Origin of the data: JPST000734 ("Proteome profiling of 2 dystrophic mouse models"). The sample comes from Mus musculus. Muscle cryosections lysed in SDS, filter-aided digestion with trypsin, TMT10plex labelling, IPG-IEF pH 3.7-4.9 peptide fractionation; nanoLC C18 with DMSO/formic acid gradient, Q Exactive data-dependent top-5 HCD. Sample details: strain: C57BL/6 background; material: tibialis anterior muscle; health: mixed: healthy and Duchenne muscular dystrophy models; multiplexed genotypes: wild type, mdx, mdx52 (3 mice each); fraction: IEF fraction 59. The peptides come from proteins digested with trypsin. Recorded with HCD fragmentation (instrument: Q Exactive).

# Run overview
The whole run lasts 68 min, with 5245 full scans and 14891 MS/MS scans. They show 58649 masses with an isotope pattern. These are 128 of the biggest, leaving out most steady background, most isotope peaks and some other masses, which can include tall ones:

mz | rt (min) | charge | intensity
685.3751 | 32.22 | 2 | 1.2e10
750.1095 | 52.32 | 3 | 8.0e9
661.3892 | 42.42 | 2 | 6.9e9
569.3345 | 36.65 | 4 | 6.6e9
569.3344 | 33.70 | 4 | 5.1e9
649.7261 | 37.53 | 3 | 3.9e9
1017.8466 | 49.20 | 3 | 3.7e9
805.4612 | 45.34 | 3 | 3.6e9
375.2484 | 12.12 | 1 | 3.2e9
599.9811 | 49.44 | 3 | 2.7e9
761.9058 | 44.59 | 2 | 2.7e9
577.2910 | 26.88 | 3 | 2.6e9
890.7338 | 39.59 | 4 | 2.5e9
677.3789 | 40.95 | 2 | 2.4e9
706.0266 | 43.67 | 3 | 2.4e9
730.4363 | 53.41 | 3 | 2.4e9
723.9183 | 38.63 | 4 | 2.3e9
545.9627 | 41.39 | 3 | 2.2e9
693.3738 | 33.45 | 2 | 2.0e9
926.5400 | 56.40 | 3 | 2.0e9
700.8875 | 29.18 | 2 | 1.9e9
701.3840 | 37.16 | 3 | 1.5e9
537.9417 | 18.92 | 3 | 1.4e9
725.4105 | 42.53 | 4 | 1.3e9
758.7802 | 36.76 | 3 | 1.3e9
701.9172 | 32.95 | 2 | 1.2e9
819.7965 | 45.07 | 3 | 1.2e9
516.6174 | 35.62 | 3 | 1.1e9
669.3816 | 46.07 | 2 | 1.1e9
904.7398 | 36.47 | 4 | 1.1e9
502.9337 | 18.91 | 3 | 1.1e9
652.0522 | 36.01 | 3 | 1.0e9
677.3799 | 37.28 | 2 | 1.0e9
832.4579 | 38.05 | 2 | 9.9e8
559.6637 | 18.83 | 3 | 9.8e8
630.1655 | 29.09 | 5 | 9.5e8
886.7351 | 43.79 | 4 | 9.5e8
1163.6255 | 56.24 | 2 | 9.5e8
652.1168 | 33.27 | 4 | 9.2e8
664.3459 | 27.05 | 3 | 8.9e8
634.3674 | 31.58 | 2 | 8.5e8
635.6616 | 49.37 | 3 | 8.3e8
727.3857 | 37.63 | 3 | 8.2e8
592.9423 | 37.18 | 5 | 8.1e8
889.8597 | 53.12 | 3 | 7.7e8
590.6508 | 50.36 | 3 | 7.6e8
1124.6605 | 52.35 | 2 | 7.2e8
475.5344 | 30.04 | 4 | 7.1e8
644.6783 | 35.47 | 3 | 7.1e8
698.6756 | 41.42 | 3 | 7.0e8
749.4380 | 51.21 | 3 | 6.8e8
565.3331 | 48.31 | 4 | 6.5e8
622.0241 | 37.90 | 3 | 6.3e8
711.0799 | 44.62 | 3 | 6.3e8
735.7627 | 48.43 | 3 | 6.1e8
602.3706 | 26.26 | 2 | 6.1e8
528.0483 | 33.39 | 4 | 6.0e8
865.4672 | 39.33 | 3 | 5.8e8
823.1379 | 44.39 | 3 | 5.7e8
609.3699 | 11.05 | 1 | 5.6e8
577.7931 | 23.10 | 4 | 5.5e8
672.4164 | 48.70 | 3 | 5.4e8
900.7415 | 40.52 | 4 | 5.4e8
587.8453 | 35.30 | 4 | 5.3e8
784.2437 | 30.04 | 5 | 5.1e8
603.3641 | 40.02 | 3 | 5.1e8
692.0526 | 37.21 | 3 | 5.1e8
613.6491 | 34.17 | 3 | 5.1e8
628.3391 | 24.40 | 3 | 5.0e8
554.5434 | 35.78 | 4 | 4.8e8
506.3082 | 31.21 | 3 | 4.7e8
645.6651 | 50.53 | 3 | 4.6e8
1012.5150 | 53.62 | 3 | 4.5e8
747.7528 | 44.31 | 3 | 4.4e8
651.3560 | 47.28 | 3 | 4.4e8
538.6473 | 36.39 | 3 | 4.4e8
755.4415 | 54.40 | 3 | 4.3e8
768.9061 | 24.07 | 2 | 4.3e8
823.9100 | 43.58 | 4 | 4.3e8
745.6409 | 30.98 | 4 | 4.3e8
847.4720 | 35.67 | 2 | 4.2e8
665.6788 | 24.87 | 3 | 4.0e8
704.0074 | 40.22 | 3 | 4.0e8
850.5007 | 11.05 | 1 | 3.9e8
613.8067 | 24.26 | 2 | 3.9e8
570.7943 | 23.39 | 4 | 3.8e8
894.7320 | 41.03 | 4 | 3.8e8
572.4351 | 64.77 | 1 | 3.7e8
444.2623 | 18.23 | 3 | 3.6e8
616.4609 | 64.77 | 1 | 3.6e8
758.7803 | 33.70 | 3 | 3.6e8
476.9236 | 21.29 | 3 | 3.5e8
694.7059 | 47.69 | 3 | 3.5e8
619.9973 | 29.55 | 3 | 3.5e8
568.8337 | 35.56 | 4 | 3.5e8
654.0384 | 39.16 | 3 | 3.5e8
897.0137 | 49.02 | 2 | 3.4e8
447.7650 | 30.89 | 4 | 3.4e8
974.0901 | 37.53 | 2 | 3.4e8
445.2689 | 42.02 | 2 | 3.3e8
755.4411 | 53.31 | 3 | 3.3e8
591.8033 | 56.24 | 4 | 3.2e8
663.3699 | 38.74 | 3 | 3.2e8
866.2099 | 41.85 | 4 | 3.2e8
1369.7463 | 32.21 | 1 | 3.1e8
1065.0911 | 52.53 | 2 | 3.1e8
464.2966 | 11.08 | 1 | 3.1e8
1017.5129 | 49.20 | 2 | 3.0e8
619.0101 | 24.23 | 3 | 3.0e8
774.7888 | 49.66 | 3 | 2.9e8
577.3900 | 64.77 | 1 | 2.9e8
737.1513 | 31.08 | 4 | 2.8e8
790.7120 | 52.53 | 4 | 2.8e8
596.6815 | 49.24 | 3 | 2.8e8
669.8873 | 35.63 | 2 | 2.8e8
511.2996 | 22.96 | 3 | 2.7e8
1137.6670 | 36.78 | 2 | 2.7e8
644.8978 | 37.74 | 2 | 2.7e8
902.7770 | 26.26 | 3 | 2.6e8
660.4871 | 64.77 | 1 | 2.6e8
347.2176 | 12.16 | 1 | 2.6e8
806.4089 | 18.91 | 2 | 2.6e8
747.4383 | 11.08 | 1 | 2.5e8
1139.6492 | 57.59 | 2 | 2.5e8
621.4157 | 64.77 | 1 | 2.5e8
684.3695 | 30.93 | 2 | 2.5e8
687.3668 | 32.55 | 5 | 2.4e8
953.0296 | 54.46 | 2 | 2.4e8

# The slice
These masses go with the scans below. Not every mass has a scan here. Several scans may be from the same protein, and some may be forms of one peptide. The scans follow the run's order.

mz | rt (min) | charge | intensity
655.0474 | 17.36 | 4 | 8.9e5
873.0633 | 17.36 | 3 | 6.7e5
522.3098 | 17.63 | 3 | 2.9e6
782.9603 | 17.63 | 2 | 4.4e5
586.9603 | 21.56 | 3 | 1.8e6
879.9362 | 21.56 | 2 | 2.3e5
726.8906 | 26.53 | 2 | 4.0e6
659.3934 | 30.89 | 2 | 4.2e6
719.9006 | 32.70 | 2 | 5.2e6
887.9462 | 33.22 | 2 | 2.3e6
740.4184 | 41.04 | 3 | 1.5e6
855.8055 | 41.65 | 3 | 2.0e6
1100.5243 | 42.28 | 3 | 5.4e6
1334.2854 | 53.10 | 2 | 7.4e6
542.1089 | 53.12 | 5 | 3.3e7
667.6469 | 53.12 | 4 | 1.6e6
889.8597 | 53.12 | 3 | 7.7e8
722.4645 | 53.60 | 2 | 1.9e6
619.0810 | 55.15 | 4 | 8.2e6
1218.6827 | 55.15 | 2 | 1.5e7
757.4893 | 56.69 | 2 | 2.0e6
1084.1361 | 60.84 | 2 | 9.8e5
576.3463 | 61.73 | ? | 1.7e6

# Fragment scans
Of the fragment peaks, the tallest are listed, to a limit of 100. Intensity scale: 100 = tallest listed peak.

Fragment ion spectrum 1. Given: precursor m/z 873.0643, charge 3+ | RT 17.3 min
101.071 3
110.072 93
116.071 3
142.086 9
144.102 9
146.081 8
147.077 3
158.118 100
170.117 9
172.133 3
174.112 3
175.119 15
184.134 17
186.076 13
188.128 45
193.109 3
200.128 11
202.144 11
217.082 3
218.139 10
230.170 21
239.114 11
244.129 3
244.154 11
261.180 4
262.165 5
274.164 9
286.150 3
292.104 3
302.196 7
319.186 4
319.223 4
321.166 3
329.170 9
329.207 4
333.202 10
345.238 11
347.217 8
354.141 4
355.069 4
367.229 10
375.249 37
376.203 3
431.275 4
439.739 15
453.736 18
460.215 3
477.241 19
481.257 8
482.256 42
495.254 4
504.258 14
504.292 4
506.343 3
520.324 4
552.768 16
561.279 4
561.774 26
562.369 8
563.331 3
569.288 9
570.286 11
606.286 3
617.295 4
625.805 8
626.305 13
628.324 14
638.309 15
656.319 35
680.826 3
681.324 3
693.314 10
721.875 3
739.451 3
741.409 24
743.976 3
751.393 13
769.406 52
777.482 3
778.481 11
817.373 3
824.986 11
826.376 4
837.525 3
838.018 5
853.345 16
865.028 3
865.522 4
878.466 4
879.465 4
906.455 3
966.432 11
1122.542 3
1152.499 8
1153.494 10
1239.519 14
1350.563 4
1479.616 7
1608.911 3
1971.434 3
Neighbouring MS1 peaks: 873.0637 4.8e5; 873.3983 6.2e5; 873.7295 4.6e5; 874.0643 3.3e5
Peptide call: (tmt)-HDSSLHTDQQSGELC(cam)SESSQR (0.99)
From: A-kinase anchor protein 9 (Akap9, Q70FJ1)
Peak labels:
- imm Q, 101.07
- imm H, 110.07
- y1, 175.12
- int TD, 217.08
- intact tag, 230.17
- int HT, 239.11
- y2-NH3, 286.15
- int HTD, 354.14
- b1, 367.23
- b5-H2O^2, 376.20
- b6^2, 453.74
- y4-NH3, 460.22
- y4, 477.24
- b2, 482.26
- b7-H2O^2, 495.25
- b7^2, 504.26
- b8-H2O^2, 552.77
- b8^2, 561.77
- b3, 569.29
- y5, 606.29
- b9-NH3^2, 617.30
- b9^2, 625.81
- a4, 628.32
- b4-H2O, 638.31
- b4, 656.32
- b10-H2O^2, 680.83
- b10-NH3^2, 681.32
- y6, 693.31
- a5, 741.41
- b5-H2O, 751.39
- b5, 769.41
- b13-H2O^2, 817.37
- b13^2, 826.38
- y7, 853.35
- a6, 878.47
- b6, 906.46
- y8, 966.43
- b8, 1122.54
- y10, 1152.50
- y10 M+1, 1153.49
- y11, 1239.52
- y12-NH3, 1350.56

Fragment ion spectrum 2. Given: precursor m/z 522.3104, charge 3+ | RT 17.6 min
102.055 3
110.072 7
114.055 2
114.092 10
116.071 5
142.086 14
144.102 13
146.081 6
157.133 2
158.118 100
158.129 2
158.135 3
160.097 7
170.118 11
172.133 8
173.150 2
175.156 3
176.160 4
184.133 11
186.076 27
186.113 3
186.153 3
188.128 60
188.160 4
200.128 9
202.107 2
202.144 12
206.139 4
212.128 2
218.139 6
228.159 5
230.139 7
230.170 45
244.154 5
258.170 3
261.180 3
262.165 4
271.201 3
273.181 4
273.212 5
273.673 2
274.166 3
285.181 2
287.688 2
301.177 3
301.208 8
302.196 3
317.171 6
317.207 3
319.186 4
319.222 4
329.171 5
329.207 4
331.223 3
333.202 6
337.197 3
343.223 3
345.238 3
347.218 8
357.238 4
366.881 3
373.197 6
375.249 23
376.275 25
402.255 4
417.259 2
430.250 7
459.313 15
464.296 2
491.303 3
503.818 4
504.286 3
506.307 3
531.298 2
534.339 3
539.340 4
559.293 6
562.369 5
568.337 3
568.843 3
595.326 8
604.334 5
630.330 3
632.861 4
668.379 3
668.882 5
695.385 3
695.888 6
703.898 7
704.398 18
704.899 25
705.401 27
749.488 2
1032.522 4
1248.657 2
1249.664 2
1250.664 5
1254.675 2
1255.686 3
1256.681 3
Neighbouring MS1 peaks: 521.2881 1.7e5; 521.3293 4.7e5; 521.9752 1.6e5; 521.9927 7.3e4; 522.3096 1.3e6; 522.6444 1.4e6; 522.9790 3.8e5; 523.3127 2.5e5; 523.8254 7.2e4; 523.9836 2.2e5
Peptide call: (tmt)-AEEASK(tmt)DK(tmt) (0.90)
From: A-kinase anchor protein 12 (Akap12, Q9WTQ5)
Peak labels:
- imm E, 102.06
- intact tag, 230.17
- a1, 273.21
- b1, 301.21
- y1, 376.28
- a2, 402.26
- b2, 430.25
- y2, 491.30
- y5^2, 503.82
- a3, 531.30
- b3, 559.29
- y6^2, 568.34
- y6^2 M+1, 568.84
- b7^2, 595.33
- b4, 630.33
- y7^2, 632.86

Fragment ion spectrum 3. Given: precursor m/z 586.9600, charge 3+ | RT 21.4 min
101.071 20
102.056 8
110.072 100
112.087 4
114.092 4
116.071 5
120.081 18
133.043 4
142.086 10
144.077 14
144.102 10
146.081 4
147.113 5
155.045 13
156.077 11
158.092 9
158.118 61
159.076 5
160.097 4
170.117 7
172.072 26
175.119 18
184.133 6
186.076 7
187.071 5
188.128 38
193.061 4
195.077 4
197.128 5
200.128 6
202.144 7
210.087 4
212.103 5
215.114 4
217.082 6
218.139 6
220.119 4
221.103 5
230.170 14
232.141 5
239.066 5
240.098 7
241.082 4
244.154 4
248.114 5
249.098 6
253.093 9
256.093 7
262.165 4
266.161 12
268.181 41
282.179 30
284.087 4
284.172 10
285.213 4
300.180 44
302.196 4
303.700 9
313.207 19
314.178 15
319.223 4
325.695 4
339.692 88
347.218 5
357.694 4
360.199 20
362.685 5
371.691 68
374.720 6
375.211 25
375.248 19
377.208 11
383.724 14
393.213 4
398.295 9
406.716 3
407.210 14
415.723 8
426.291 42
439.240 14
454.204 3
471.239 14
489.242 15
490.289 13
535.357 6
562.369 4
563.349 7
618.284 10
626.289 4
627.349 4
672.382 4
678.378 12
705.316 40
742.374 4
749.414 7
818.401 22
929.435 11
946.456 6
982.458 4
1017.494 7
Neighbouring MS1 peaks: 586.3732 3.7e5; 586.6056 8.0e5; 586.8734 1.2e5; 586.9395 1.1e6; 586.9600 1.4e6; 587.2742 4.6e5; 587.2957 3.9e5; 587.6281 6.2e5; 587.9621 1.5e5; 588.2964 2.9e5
Peptide call: (tmt)-M(ox)LHDAQLSEEQGR (0.99)
From: A-kinase anchor protein 9 (Akap9, Q70FJ1)
Peak labels:
- imm Q, 101.07
- imm E, 102.06
- imm H, 110.07
- imm R-NH3, 112.09
- y1-NH3, 158.09
- y1, 175.12
- y2-NH3, 215.11
- intact tag, 230.17
- y2, 232.14
- b3^2, 314.18
- y3, 360.20
- b4-H2O^2, 362.69
- b4^2, 371.69
- b1, 377.21
- b5^2, 407.21
- b2-CH4SO, 426.29
- b6^2, 471.24
- y4, 489.24
- b2, 490.29
- b3-CH4SO, 563.35
- y5, 618.28
- y11-H2O^2, 626.29
- b3, 627.35
- b4-CH4SO, 678.38
- y6, 705.32
- b4, 742.37
- b5-CH4SO, 749.41
- y7, 818.40
- y8-NH3, 929.44
- y8, 946.46
- y9, 1017.49

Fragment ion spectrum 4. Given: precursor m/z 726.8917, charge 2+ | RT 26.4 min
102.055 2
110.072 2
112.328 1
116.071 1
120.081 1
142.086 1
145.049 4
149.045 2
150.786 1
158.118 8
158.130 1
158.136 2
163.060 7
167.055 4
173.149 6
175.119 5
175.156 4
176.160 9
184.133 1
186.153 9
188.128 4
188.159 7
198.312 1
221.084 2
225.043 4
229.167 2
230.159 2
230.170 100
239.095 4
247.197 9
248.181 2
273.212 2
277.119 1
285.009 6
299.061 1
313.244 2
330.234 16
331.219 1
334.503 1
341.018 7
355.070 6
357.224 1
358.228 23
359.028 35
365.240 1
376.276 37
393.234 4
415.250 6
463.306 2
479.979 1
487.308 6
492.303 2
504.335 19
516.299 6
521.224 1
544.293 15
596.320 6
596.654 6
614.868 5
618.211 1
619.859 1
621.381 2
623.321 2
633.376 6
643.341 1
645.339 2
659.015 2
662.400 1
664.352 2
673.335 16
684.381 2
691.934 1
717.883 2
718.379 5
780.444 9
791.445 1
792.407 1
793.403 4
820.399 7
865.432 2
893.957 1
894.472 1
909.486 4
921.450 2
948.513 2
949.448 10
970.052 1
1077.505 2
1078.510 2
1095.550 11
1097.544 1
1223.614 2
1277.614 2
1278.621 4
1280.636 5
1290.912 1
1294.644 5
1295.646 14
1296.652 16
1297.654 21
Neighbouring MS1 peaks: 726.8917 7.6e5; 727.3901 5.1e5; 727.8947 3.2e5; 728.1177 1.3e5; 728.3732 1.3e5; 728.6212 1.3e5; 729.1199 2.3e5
Peptide call: (tmt)-QGEEFEQK(tmt) (0.99)
From: Adenylate kinase isoenzyme 1 (Ak1, Q9R0Y5)
Peak labels:
- imm E, 102.06
- imm F, 120.08
- intact tag, 230.17
- a1, 330.23
- b1, 358.23
- y1, 376.28
- b2, 415.25
- y2-NH3, 487.31
- y2, 504.34
- a3, 516.30
- b3, 544.29
- y3, 633.38
- a4, 645.34
- b4, 673.34
- precursor-H2O^2, 717.88
- precursor-NH3^2, 718.38
- y4, 780.44
- a5, 792.41
- b5, 820.40
- y5, 909.49
- a6, 921.45
- b6, 949.45
- b7, 1077.51
- b7 M+1, 1078.51
- y7, 1095.55

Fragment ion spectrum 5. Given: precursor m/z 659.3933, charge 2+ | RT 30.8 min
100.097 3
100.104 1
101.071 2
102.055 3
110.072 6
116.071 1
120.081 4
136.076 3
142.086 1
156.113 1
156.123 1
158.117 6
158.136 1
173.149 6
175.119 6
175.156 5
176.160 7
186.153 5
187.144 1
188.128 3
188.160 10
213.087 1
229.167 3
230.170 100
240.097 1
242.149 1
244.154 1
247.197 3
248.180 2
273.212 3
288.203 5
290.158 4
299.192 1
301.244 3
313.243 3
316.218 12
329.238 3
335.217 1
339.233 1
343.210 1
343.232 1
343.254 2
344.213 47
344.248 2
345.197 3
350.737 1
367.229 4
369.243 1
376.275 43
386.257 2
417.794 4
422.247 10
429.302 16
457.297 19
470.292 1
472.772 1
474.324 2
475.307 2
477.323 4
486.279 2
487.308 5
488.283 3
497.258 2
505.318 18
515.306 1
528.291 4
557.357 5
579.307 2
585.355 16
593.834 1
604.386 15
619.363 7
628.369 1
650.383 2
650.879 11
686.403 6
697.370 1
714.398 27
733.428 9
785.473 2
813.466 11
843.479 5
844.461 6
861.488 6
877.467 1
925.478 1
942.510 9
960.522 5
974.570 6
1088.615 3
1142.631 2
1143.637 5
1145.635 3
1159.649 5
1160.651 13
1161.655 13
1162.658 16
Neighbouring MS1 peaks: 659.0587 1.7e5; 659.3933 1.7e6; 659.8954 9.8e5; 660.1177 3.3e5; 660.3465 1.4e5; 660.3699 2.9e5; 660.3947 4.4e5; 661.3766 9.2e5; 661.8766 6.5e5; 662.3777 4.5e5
Peptide call: (tmt)-NLQEVEK(tmt) (0.99)
From: Myosin, heavy polypeptide 13, skeletal muscle (Myh13, B1AR69)
Peak labels:
- imm Q, 101.07
- imm E, 102.06
- intact tag, 230.17
- int LQ, 242.15
- a1, 316.22
- b1, 344.21
- y1, 376.28
- a2, 429.30
- b2, 457.30
- y2-H2O, 487.31
- y2, 505.32
- a3, 557.36
- b3, 585.36
- y3, 604.39
- precursor-H2O^2, 650.38
- precursor-NH3^2, 650.88
- a4, 686.40
- b4-NH3, 697.37
- b4, 714.40
- y4, 733.43
- a5, 785.47
- b5, 813.47
- y5-H2O, 843.48
- y5-NH3, 844.46
- y5, 861.49
- b6-NH3, 925.48
- b6, 942.51
- y6, 974.57

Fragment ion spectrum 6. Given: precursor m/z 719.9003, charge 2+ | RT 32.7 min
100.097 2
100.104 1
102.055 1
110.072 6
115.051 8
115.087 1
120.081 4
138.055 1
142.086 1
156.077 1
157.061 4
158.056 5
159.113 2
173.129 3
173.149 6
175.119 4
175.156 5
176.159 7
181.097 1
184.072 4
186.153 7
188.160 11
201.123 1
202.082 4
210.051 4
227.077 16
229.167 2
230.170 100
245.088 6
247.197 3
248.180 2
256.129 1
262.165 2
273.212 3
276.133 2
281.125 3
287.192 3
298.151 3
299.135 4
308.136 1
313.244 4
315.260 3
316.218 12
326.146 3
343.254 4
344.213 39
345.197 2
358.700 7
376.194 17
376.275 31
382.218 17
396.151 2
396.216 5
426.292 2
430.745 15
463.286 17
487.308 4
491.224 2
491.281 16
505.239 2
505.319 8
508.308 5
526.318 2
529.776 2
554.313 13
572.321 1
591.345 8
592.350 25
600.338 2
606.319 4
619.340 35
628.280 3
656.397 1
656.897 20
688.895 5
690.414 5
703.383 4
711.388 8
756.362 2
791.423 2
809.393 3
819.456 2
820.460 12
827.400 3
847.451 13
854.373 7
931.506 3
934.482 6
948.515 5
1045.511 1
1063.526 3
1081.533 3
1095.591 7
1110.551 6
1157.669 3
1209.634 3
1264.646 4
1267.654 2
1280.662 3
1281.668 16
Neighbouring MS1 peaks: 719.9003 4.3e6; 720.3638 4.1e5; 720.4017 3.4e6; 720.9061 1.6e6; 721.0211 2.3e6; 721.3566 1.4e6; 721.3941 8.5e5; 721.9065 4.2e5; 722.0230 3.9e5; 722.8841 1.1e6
Peptide call: (tmt)-NFQVESEK(tmt) (0.99)
From: Guanylate-binding protein 3 (Gbp3, Q61107)
Peak labels:
- imm E, 102.06
- imm F, 120.08
- intact tag, 230.17
- a1, 316.22
- b1, 344.21
- y1, 376.28
- a2, 463.29
- y2-H2O, 487.31
- b2, 491.28
- y2, 505.32
- a3, 591.35
- y3, 592.35
- b3, 619.34
- y4-H2O, 703.38
- precursor-NH3^2, 711.39
- a5, 819.46
- y5, 820.46
- b5, 847.45
- b6, 934.48
- y6, 948.52
- b7-H2O, 1045.51
- b7, 1063.53
- y7, 1095.59

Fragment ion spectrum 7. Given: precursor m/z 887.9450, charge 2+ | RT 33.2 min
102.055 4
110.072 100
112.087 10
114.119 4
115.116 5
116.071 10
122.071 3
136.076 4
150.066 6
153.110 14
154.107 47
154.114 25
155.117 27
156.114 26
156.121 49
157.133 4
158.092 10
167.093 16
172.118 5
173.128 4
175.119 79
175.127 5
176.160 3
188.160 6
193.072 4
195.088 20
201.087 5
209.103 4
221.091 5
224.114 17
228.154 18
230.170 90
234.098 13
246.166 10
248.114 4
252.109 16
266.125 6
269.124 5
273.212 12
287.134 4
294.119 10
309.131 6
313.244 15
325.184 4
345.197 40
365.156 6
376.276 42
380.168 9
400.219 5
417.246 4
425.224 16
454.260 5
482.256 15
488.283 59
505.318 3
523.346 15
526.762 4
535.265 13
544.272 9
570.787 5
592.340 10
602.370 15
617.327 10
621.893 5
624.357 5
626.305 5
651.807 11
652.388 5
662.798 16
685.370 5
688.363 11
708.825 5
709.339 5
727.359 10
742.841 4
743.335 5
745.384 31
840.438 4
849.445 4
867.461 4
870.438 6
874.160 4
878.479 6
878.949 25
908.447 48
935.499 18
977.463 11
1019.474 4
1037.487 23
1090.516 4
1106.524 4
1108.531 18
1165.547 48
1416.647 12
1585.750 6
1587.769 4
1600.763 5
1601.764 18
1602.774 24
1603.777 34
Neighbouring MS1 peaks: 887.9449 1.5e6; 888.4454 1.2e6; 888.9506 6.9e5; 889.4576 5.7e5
Peptide call: unknown

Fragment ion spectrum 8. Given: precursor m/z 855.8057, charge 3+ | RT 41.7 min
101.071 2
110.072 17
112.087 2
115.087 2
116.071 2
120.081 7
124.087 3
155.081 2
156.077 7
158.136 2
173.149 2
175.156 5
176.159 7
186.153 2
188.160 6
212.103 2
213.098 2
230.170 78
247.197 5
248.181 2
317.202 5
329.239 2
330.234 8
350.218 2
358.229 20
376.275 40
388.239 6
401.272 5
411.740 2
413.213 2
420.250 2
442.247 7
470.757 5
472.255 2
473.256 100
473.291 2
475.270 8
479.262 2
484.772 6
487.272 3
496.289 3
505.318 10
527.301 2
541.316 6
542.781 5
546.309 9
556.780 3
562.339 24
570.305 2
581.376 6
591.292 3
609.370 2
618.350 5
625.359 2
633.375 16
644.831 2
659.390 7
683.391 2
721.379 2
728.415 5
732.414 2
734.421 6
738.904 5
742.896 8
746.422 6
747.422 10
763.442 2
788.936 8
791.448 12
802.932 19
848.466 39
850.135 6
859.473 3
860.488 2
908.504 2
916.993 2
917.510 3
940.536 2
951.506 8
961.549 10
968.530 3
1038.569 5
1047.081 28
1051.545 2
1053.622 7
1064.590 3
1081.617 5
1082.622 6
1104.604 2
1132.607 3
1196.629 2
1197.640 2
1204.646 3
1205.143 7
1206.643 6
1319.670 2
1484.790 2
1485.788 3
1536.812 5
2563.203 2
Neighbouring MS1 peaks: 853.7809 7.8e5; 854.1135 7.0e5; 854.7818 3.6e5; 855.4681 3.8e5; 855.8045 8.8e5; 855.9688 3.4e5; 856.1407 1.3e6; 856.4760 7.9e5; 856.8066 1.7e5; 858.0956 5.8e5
Peptide call: (tmt)-QDPIRELPGPGSQLGGTAGEK(tmt) (0.99)
From: Translation initiation factor eIF2B subunit delta (Eif2b4, Q61749)
Peak labels:
- imm Q, 101.07
- imm R-NH3, 112.09
- int PG, 155.08
- int GPG, 212.10
- intact tag, 230.17
- a1, 330.23
- b1, 358.23
- y1, 376.28
- b5-NH3^2, 411.74
- b5^2, 420.25
- b2, 473.26
- b6^2, 484.77
- int PIRE, 496.29
- y2, 505.32
- b7^2, 541.32
- y3, 562.34
- b3, 570.31
- int PIREL, 609.37
- b9^2, 618.35
- y4, 633.38
- b4, 683.39
- y5, 734.42
- b12^2, 738.90
- y14^2, 742.90
- y6, 791.45
- b13^2, 802.93
- y7, 848.47
- precursor-NH3^3, 850.14
- b14^2, 859.47
- a6, 940.54
- b6-NH3, 951.51
- y8, 961.55
- b6, 968.53
- y19-NH3^2, 1038.57
- y19^2, 1047.08
- a7, 1053.62
- b7-NH3, 1064.59
- b7, 1081.62
- b7 M+1, 1082.62
- y14, 1484.79
- y14 M+1, 1485.79

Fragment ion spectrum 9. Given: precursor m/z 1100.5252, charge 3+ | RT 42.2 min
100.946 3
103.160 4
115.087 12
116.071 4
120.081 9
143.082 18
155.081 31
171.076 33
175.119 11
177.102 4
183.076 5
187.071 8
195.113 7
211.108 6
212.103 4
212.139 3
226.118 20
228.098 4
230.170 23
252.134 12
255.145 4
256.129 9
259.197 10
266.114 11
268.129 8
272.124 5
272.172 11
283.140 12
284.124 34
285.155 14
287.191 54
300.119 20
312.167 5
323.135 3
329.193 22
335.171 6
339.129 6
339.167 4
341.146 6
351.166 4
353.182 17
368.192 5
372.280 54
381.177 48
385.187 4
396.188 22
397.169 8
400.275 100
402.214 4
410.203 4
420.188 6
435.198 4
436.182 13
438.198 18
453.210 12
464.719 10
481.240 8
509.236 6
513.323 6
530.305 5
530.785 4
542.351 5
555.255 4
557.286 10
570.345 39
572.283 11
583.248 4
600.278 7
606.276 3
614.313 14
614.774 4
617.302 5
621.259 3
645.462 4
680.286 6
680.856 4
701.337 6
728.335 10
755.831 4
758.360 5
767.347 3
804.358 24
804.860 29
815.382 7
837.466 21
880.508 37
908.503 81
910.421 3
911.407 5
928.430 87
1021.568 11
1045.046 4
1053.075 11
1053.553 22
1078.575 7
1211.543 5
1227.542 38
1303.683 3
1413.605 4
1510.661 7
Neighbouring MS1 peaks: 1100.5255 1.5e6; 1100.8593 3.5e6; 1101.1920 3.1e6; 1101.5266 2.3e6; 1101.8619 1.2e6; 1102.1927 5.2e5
Peptide call: (tmt)-GLP(ox)GPP(ox)GAP(ox)GPQGFQGPPGEP(ox)GEP(ox)GGSGPMGPR (0.65) / anything else (0.35)
From: Collagen alpha-1(I) chain (Col1a1, P11087), if the peptide is right
Peak labels:
- imm F, 120.08
- int P(ox)G-CO, 143.08
- int GP, 155.08
- int P(ox)G, 171.08
- y1, 175.12
- int GE, 187.07
- int PP, 195.11
- int PP(ox), 211.11
- int PQ, 226.12
- int P(ox)GG, 228.10
- intact tag, 230.17
- int GPP, 252.13
- y2-NH3, 255.15
- a1, 259.20
- int PGE-H2O, 266.11
- int P(ox)GP, 268.13
- y2, 272.17
- int GPQ, 283.14
- int PGE, 284.12
- b1, 287.19
- int GEP(ox), 300.12
- y3-NH3, 312.17
- y3, 329.19
- int PP(ox)GA, 339.17
- a2, 372.28
- int P(ox)GPP(ox), 381.18
- int P(ox)GPQ, 396.19
- int PGEP(ox), 397.17
- b2, 400.28
- int P(ox)GPP(ox)G, 438.20
- int P(ox)GPQG, 453.21
- y10^2, 464.72
- int P(ox)GPP(ox)GA, 509.24
- b3, 513.32
- a4, 542.35
- y5, 557.29
- b4, 570.35
- int P(ox)GPQGF, 600.28
- y6, 614.31
- y7, 701.34
- y16^2, 755.83
- y8, 758.36
- y17^2, 804.36
- y17^2 M+1, 804.86
- y9, 815.38
- b7, 837.47
- a8, 880.51
- b8, 908.50
- y10-H2O, 910.42
- y10-NH3, 911.41
- y10, 928.43
- b10, 1078.58
- y13, 1227.54
- b12, 1303.68
- y15, 1413.61
- y16, 1510.66

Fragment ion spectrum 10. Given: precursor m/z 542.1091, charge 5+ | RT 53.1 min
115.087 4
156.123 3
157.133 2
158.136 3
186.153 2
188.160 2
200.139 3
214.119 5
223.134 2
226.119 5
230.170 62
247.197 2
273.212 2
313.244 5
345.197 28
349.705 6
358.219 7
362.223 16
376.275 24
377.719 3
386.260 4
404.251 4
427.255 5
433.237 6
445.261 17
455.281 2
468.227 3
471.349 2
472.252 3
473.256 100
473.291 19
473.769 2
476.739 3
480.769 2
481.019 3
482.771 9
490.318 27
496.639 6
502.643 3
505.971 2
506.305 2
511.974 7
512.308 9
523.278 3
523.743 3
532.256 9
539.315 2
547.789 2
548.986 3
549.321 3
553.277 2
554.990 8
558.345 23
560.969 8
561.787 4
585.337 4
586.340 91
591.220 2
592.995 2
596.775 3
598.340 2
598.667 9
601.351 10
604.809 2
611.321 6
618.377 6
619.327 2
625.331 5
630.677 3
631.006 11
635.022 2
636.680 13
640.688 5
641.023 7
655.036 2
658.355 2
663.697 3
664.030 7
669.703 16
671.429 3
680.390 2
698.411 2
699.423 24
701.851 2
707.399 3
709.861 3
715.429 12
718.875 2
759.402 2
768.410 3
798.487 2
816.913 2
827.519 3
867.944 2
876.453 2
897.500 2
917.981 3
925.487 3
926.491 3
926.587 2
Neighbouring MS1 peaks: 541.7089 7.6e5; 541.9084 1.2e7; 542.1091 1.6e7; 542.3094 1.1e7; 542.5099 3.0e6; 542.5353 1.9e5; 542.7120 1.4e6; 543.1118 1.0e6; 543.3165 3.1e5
Peptide call: (tmt)-DQLIVDLLK(tmt)EEQAPQNK(tmt) with a potassium ion in place of a proton (+37.956 Da) (unlocalised) (0.90)
From: L-lactate dehydrogenase A chain (Ldha, P06151) (or a close relative)
Peak labels:
- int PQ, 226.12
- intact tag, 230.17
- b1, 345.20
- y4-NH3^2, 349.71
- y4^2, 358.22
- y1, 376.28
- a2, 445.26
- int LK(tmt), 471.35
- b2, 473.26
- y2-NH3, 473.29
- y2, 490.32
- y9^3, 523.28
- a3, 558.35
- y10^3, 560.97
- b3, 586.34
- y11^3, 598.67
- y3-NH3, 601.35
- y3, 618.38
- a4, 671.43
- b4, 699.42
- y4, 715.43
- b5, 798.49
- y11^2, 897.50

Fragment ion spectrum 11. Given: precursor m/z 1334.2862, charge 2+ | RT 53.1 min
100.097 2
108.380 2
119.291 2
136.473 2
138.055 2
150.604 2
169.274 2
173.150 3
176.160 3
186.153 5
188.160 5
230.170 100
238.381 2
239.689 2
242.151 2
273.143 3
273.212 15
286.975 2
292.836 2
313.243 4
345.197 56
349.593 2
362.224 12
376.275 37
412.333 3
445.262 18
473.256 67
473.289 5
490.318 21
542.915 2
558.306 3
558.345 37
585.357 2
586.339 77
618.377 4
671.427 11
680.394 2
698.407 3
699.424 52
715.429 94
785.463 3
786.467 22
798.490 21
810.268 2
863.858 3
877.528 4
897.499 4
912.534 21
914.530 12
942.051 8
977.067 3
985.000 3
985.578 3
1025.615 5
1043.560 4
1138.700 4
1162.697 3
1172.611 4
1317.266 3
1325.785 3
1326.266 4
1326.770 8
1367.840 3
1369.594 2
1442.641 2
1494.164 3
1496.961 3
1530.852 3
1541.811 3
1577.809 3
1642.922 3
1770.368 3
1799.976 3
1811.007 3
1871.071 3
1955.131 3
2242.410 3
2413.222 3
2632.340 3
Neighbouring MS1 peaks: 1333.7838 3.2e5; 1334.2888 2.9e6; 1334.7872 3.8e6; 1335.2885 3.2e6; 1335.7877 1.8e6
Peptide call: (tmt)-DQLIVNLLK(tmt)EEQAPQNK(tmt) (0.99)
From: L-lactate dehydrogenase A chain (Ldha, P06151)
Peak labels:
- intact tag, 230.17
- int QL, 242.15
- b1, 345.20
- y1, 376.28
- a2, 445.26
- b2, 473.26
- y2-NH3, 473.29
- y2, 490.32
- a3, 558.35
- b3, 586.34
- y3, 618.38
- a4, 671.43
- y4-NH3, 698.41
- b4, 699.42
- y4, 715.43
- y5, 786.47
- b5, 798.49
- b11^2, 877.53
- y6-NH3, 897.50
- b6, 912.53
- y6, 914.53
- b13^2, 977.07
- b7, 1025.62
- y7, 1043.56
- b8, 1138.70
- y8, 1172.61

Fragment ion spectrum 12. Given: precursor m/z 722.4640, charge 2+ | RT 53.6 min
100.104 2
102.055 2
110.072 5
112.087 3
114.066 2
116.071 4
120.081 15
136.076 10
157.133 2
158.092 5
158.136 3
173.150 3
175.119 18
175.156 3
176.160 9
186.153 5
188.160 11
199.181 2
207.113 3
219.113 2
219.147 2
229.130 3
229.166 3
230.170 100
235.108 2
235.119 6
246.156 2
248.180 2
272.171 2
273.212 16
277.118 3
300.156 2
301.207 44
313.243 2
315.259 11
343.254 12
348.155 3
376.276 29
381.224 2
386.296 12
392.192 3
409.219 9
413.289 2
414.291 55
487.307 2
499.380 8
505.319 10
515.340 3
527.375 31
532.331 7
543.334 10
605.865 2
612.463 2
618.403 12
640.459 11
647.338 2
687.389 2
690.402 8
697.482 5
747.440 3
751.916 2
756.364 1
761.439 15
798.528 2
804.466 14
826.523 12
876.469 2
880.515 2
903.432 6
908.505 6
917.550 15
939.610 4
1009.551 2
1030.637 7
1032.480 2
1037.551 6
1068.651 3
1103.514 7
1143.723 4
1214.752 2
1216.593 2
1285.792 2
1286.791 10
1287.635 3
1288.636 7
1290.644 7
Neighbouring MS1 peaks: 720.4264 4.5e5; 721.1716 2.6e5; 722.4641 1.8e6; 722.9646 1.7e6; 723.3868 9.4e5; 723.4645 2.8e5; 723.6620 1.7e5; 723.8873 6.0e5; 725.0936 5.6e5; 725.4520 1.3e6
Peptide call: (tmt)-ALILGELEK(tmt) (0.99)
From: Out at first protein homolog (Oaf, Q8QZR4)
Peak labels:
- imm E, 102.06
- intact tag, 230.17
- a1, 273.21
- int LGE, 300.16
- b1, 301.21
- y1, 376.28
- a2, 386.30
- b2, 414.29
- y2-H2O, 487.31
- a3, 499.38
- y2, 505.32
- b3, 527.38
- a4, 612.46
- y3, 618.40
- b4, 640.46
- b5, 697.48
- y4, 747.44
- a6, 798.53
- y5, 804.47
- b6, 826.52
- y6, 917.55
- b7, 939.61
- y7, 1030.64
- b8, 1068.65
- y8, 1143.72
Probably mixed in: (tmt)-IAEFAFEYAR [z=2] - y1 175.12, y2 246.16, y3 409.22, b3 543.33, b4 690.40, y6 756.36, b5 761.44, y7 903.43, b6 908.51, y8 1032.48, b7 1037.55, y9 1103.51

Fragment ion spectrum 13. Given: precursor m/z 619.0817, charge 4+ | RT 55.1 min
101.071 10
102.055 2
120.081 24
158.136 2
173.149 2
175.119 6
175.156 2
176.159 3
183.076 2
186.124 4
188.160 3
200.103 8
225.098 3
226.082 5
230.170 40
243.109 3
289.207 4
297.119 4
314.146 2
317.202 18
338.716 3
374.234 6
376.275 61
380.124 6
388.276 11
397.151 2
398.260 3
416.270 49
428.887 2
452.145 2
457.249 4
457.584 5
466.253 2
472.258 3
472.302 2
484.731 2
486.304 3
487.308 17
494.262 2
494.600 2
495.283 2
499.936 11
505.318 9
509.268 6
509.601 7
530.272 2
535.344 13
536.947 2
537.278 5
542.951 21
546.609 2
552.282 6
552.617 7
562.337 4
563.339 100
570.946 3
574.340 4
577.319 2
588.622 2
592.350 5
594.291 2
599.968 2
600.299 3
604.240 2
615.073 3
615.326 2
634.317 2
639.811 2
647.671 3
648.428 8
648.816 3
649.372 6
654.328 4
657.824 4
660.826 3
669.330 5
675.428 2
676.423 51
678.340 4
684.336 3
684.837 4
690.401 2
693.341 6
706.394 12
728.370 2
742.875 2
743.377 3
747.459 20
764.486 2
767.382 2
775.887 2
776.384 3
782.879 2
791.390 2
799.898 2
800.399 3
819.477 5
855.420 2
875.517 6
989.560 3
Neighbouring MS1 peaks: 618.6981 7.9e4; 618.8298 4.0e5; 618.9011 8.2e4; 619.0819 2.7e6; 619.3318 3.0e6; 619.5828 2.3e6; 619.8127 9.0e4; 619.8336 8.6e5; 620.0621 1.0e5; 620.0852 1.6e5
Peptide call: (tmt)-SVFIAQNVASLQELGGSEK(tmt), carrying a calcium ion in place of two protons (+37.947 Da) at an undetermined site (0.90)
From: E3 ubiquitin-protein ligase UBR4 (Ubr4, A2AN08)
Peak labels:
- imm Q, 101.07
- imm E, 102.06
- imm F, 120.08
- int AQ, 200.10
- intact tag, 230.17
- int QN, 243.11
- a1, 289.21
- int AQN, 314.15
- b1, 317.20
- y1, 376.28
- a2, 388.28
- b2-H2O, 398.26
- b2, 416.27
- y7-H2O^2, 484.73
- y2-H2O, 487.31
- y2, 505.32
- a3, 535.34
- b3, 563.34
- y3-H2O, 574.34
- y3, 592.35
- a4, 648.43
- y10-H2O^2, 648.82
- y4, 649.37
- y10^2, 657.82
- b4, 676.42
- y11-H2O^2, 684.34
- y11-H2O^2 M+1, 684.84
- y11^2, 693.34
- y5, 706.39
- y12^2, 742.88
- y12^2 M+1, 743.38
- b5, 747.46
- y13-NH3^2, 791.39
- y13^2, 799.90
- y13^2 M+1, 800.40
- y6, 819.48
- y14-NH3^2, 855.42
- b6, 875.52
- b7, 989.56

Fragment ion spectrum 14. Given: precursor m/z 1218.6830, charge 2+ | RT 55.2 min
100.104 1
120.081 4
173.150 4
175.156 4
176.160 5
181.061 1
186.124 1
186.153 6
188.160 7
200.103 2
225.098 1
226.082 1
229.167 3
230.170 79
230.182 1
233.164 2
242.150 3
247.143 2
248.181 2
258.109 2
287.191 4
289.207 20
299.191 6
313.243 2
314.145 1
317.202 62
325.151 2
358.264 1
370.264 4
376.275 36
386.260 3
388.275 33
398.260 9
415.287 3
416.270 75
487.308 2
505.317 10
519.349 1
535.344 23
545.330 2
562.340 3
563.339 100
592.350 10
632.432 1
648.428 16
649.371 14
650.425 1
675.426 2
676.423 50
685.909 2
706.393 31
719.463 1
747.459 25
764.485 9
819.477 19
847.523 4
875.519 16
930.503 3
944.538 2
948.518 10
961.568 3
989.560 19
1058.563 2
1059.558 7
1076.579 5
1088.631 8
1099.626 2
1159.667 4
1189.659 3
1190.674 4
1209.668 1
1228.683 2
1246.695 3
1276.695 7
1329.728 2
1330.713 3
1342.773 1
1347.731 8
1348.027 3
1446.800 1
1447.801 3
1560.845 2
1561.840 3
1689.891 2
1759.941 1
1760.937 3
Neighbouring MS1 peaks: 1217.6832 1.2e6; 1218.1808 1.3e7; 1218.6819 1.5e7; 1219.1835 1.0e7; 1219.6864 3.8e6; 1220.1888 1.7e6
Peptide call: (tmt)-SVFIAQNVASLQELGGSEK(tmt) isolated at M+1 (0.99)
From: E3 ubiquitin-protein ligase UBR4 (Ubr4, A2AN08)
Peak labels:
- imm F, 120.08
- int AQ, 200.10
- intact tag, 230.17
- int LQ, 242.15
- int VF, 247.14
- int QE, 258.11
- a1, 289.21
- int AQN, 314.15
- b1, 317.20
- y1-H2O, 358.26
- y1, 376.28
- a2, 388.28
- b2-H2O, 398.26
- b2, 416.27
- y2-H2O, 487.31
- y2, 505.32
- a3, 535.34
- b3-H2O, 545.33
- b3, 563.34
- y3, 592.35
- a4, 648.43
- y4, 649.37
- b4, 676.42
- y5, 706.39
- a5, 719.46
- b5, 747.46
- y6, 819.48
- a6, 847.52
- b6, 875.52
- y7-H2O, 930.50
- y7, 948.52
- a7, 961.57
- b7, 989.56
- y8-H2O, 1058.56
- y8-NH3, 1059.56
- y8, 1076.58
- b8, 1088.63
- b9, 1159.67
- y9, 1189.66
- precursor-NH3^2, 1209.67
- b10-H2O, 1228.68
- b10, 1246.70
- y10, 1276.70
- y11-H2O, 1329.73
- y11-NH3, 1330.71
- y11, 1347.73
- y12, 1446.80
- y12 M+1, 1447.80
- y13, 1560.85
- y13 M+1, 1561.84
- y15, 1759.94
- y15 M+1, 1760.94

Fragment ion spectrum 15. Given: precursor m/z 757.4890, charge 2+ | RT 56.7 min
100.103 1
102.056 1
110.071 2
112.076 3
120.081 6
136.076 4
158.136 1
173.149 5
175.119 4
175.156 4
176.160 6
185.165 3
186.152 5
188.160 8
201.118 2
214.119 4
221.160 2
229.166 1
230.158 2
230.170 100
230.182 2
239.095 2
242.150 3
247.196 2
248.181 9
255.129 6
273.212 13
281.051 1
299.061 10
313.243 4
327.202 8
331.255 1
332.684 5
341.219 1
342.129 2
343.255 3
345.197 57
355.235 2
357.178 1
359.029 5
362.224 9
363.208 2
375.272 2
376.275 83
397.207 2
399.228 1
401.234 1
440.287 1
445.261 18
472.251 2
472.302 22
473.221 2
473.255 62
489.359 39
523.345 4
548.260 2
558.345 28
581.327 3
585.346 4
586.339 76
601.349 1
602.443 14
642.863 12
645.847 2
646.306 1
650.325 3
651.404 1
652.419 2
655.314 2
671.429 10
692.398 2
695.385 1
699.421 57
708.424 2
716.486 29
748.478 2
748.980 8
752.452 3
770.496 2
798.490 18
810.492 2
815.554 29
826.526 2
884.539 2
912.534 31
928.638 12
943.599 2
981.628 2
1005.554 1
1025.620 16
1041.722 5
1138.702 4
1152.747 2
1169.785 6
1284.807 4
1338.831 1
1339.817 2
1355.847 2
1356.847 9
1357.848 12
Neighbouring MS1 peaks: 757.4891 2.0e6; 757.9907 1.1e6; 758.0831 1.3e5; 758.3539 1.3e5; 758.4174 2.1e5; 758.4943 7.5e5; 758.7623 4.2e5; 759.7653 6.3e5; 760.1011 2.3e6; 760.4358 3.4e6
Against scan 11, the neutral mass is about 1153.59 Da lighter. Shared peaks include that scan's b2, b3, b4, b5, b6, b7, b8 and y1.
Peptide call: (tmt)-DQLIVNLLK(tmt) (0.99)
From: L-lactate dehydrogenase A chain (Ldha, P06151)
Peak labels:
- int VN, 214.12
- intact tag, 230.17
- int QL, 242.15
- int IVN, 327.20
- int NLL, 341.22
- b1, 345.20
- int QLI, 355.24
- y1, 376.28
- int LIVN, 440.29
- a2, 445.26
- b2, 473.26
- y2, 489.36
- a3, 558.35
- b3, 586.34
- y3, 602.44
- a4, 671.43
- b4, 699.42
- y4, 716.49
- precursor-H2O^2, 748.48
- precursor-NH3^2, 748.98
- a5, 770.50
- b5, 798.49
- y5, 815.55
- a6, 884.54
- b6, 912.53
- y6, 928.64
- b7, 1025.62
- y7, 1041.72
- b8, 1138.70
- y8-NH3, 1152.75
- y8, 1169.79

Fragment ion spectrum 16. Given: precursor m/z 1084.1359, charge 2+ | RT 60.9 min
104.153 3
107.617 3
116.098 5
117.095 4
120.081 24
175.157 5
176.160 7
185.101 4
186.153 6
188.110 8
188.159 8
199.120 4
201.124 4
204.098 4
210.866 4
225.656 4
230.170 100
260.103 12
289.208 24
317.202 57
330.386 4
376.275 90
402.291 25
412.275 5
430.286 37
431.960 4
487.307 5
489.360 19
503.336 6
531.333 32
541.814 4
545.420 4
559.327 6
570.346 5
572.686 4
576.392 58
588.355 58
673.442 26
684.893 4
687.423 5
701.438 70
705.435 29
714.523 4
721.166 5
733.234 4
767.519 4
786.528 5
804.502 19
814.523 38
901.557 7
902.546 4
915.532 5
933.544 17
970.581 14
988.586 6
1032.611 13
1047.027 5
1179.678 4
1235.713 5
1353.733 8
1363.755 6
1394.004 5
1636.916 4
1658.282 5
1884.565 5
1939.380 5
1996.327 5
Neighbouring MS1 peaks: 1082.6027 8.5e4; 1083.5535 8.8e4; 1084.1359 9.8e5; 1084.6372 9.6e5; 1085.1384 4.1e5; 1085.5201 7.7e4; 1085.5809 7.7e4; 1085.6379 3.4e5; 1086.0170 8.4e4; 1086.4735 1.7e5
Peptide call: (tmt)-SLTGLLSSFVEVESIK(tmt) (0.99)
From: E3 ubiquitin-protein ligase UBR4 (Ubr4, A2AN08)
Peak labels:
- imm F, 120.08
- int LS, 201.12
- intact tag, 230.17
- a1, 289.21
- b1, 317.20
- y1, 376.28
- a2, 402.29
- b2-H2O, 412.28
- b2, 430.29
- y2, 489.36
- a3, 503.34
- b3, 531.33
- b4-H2O, 570.35
- y3, 576.39
- b4, 588.36
- a5, 673.44
- y4-H2O, 687.42
- b5, 701.44
- y4, 705.44
- a6, 786.53
- y5, 804.50
- b6, 814.52
- b7, 901.56
- y6-H2O, 915.53
- y6, 933.54
- b8-H2O, 970.58
- b8, 988.59
- y7, 1032.61
- y8, 1179.68
- y10, 1353.73
- b11, 1363.76

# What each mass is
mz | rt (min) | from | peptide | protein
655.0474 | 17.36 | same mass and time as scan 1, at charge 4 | (tmt)-HDSSLHTDQQSGELC(cam)SESSQR | Akap9
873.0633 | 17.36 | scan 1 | (tmt)-HDSSLHTDQQSGELC(cam)SESSQR | Akap9
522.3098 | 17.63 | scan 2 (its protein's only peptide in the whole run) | (tmt)-AEEASK(tmt)DK(tmt) | Akap12 (rests on one peptide)
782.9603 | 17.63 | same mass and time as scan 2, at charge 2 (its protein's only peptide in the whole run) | (tmt)-AEEASK(tmt)DK(tmt) | Akap12 (rests on one peptide)
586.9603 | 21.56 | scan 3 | (tmt)-M(ox)LHDAQLSEEQGR | Akap9
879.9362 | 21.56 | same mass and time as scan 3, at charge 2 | (tmt)-M(ox)LHDAQLSEEQGR | Akap9
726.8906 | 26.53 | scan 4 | (tmt)-QGEEFEQK(tmt) | Ak1
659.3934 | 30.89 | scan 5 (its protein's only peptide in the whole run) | (tmt)-NLQEVEK(tmt) | Myh13 (rests on one peptide)
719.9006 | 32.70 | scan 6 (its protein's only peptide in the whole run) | (tmt)-NFQVESEK(tmt) | Gbp3 (rests on one peptide)
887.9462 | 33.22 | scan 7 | unlabelled | -
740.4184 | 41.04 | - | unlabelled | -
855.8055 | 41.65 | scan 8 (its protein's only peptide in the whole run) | (tmt)-QDPIRELPGPGSQLGGTAGEK(tmt) | Eif2b4 (rests on one peptide)
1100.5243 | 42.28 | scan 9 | (tmt)-GLP(ox)GPP(ox)GAP(ox)GPQGFQGPPGEP(ox)GEP(ox)GGSGPMGPR (uncertain) | Col1a1, if the peptide is right
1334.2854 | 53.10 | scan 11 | (tmt)-DQLIVNLLK(tmt)EEQAPQNK(tmt) | Ldha
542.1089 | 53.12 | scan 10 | (tmt)-DQLIVDLLK(tmt)EEQAPQNK(tmt) plus a potassium ion in place of a proton (+37.956 Da), site not determined | Ldha (or a close relative)
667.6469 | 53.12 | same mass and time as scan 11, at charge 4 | (tmt)-DQLIVNLLK(tmt)EEQAPQNK(tmt) | Ldha
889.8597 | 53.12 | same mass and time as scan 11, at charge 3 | (tmt)-DQLIVNLLK(tmt)EEQAPQNK(tmt) | Ldha
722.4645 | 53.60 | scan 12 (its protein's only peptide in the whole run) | (tmt)-ALILGELEK(tmt) | Oaf (rests on one peptide)
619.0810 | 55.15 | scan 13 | (tmt)-SVFIAQNVASLQELGGSEK(tmt) plus a calcium ion in place of two protons (+37.947 Da), site not determined | Ubr4
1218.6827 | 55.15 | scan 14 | (tmt)-SVFIAQNVASLQELGGSEK(tmt) isolated at M+1 | Ubr4
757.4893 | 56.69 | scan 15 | (tmt)-DQLIVNLLK(tmt) | Ldha
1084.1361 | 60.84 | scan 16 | (tmt)-SLTGLLSSFVEVESIK(tmt) | Ubr4
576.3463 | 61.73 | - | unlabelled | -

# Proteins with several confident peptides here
- Scans 1 and 3: 2 peptides of A-kinase anchor protein 9 (Akap9, Q70FJ1). These scans cover residues 45-65 and 3173-3185 of its 3797 residues.
- Scans 10, 11 and 15: 3 peptides of L-lactate dehydrogenase A chain (Ldha, P06151). These scans cover residues 6-22 of its 332 residues. 1 of the peptides could also come from a close relative.
- Scans 13, 14 and 16: 2 peptides of E3 ubiquitin-protein ligase UBR4 (Ubr4, A2AN08). These scans cover residues 237-255 and 4237-4252 of its 5180 residues.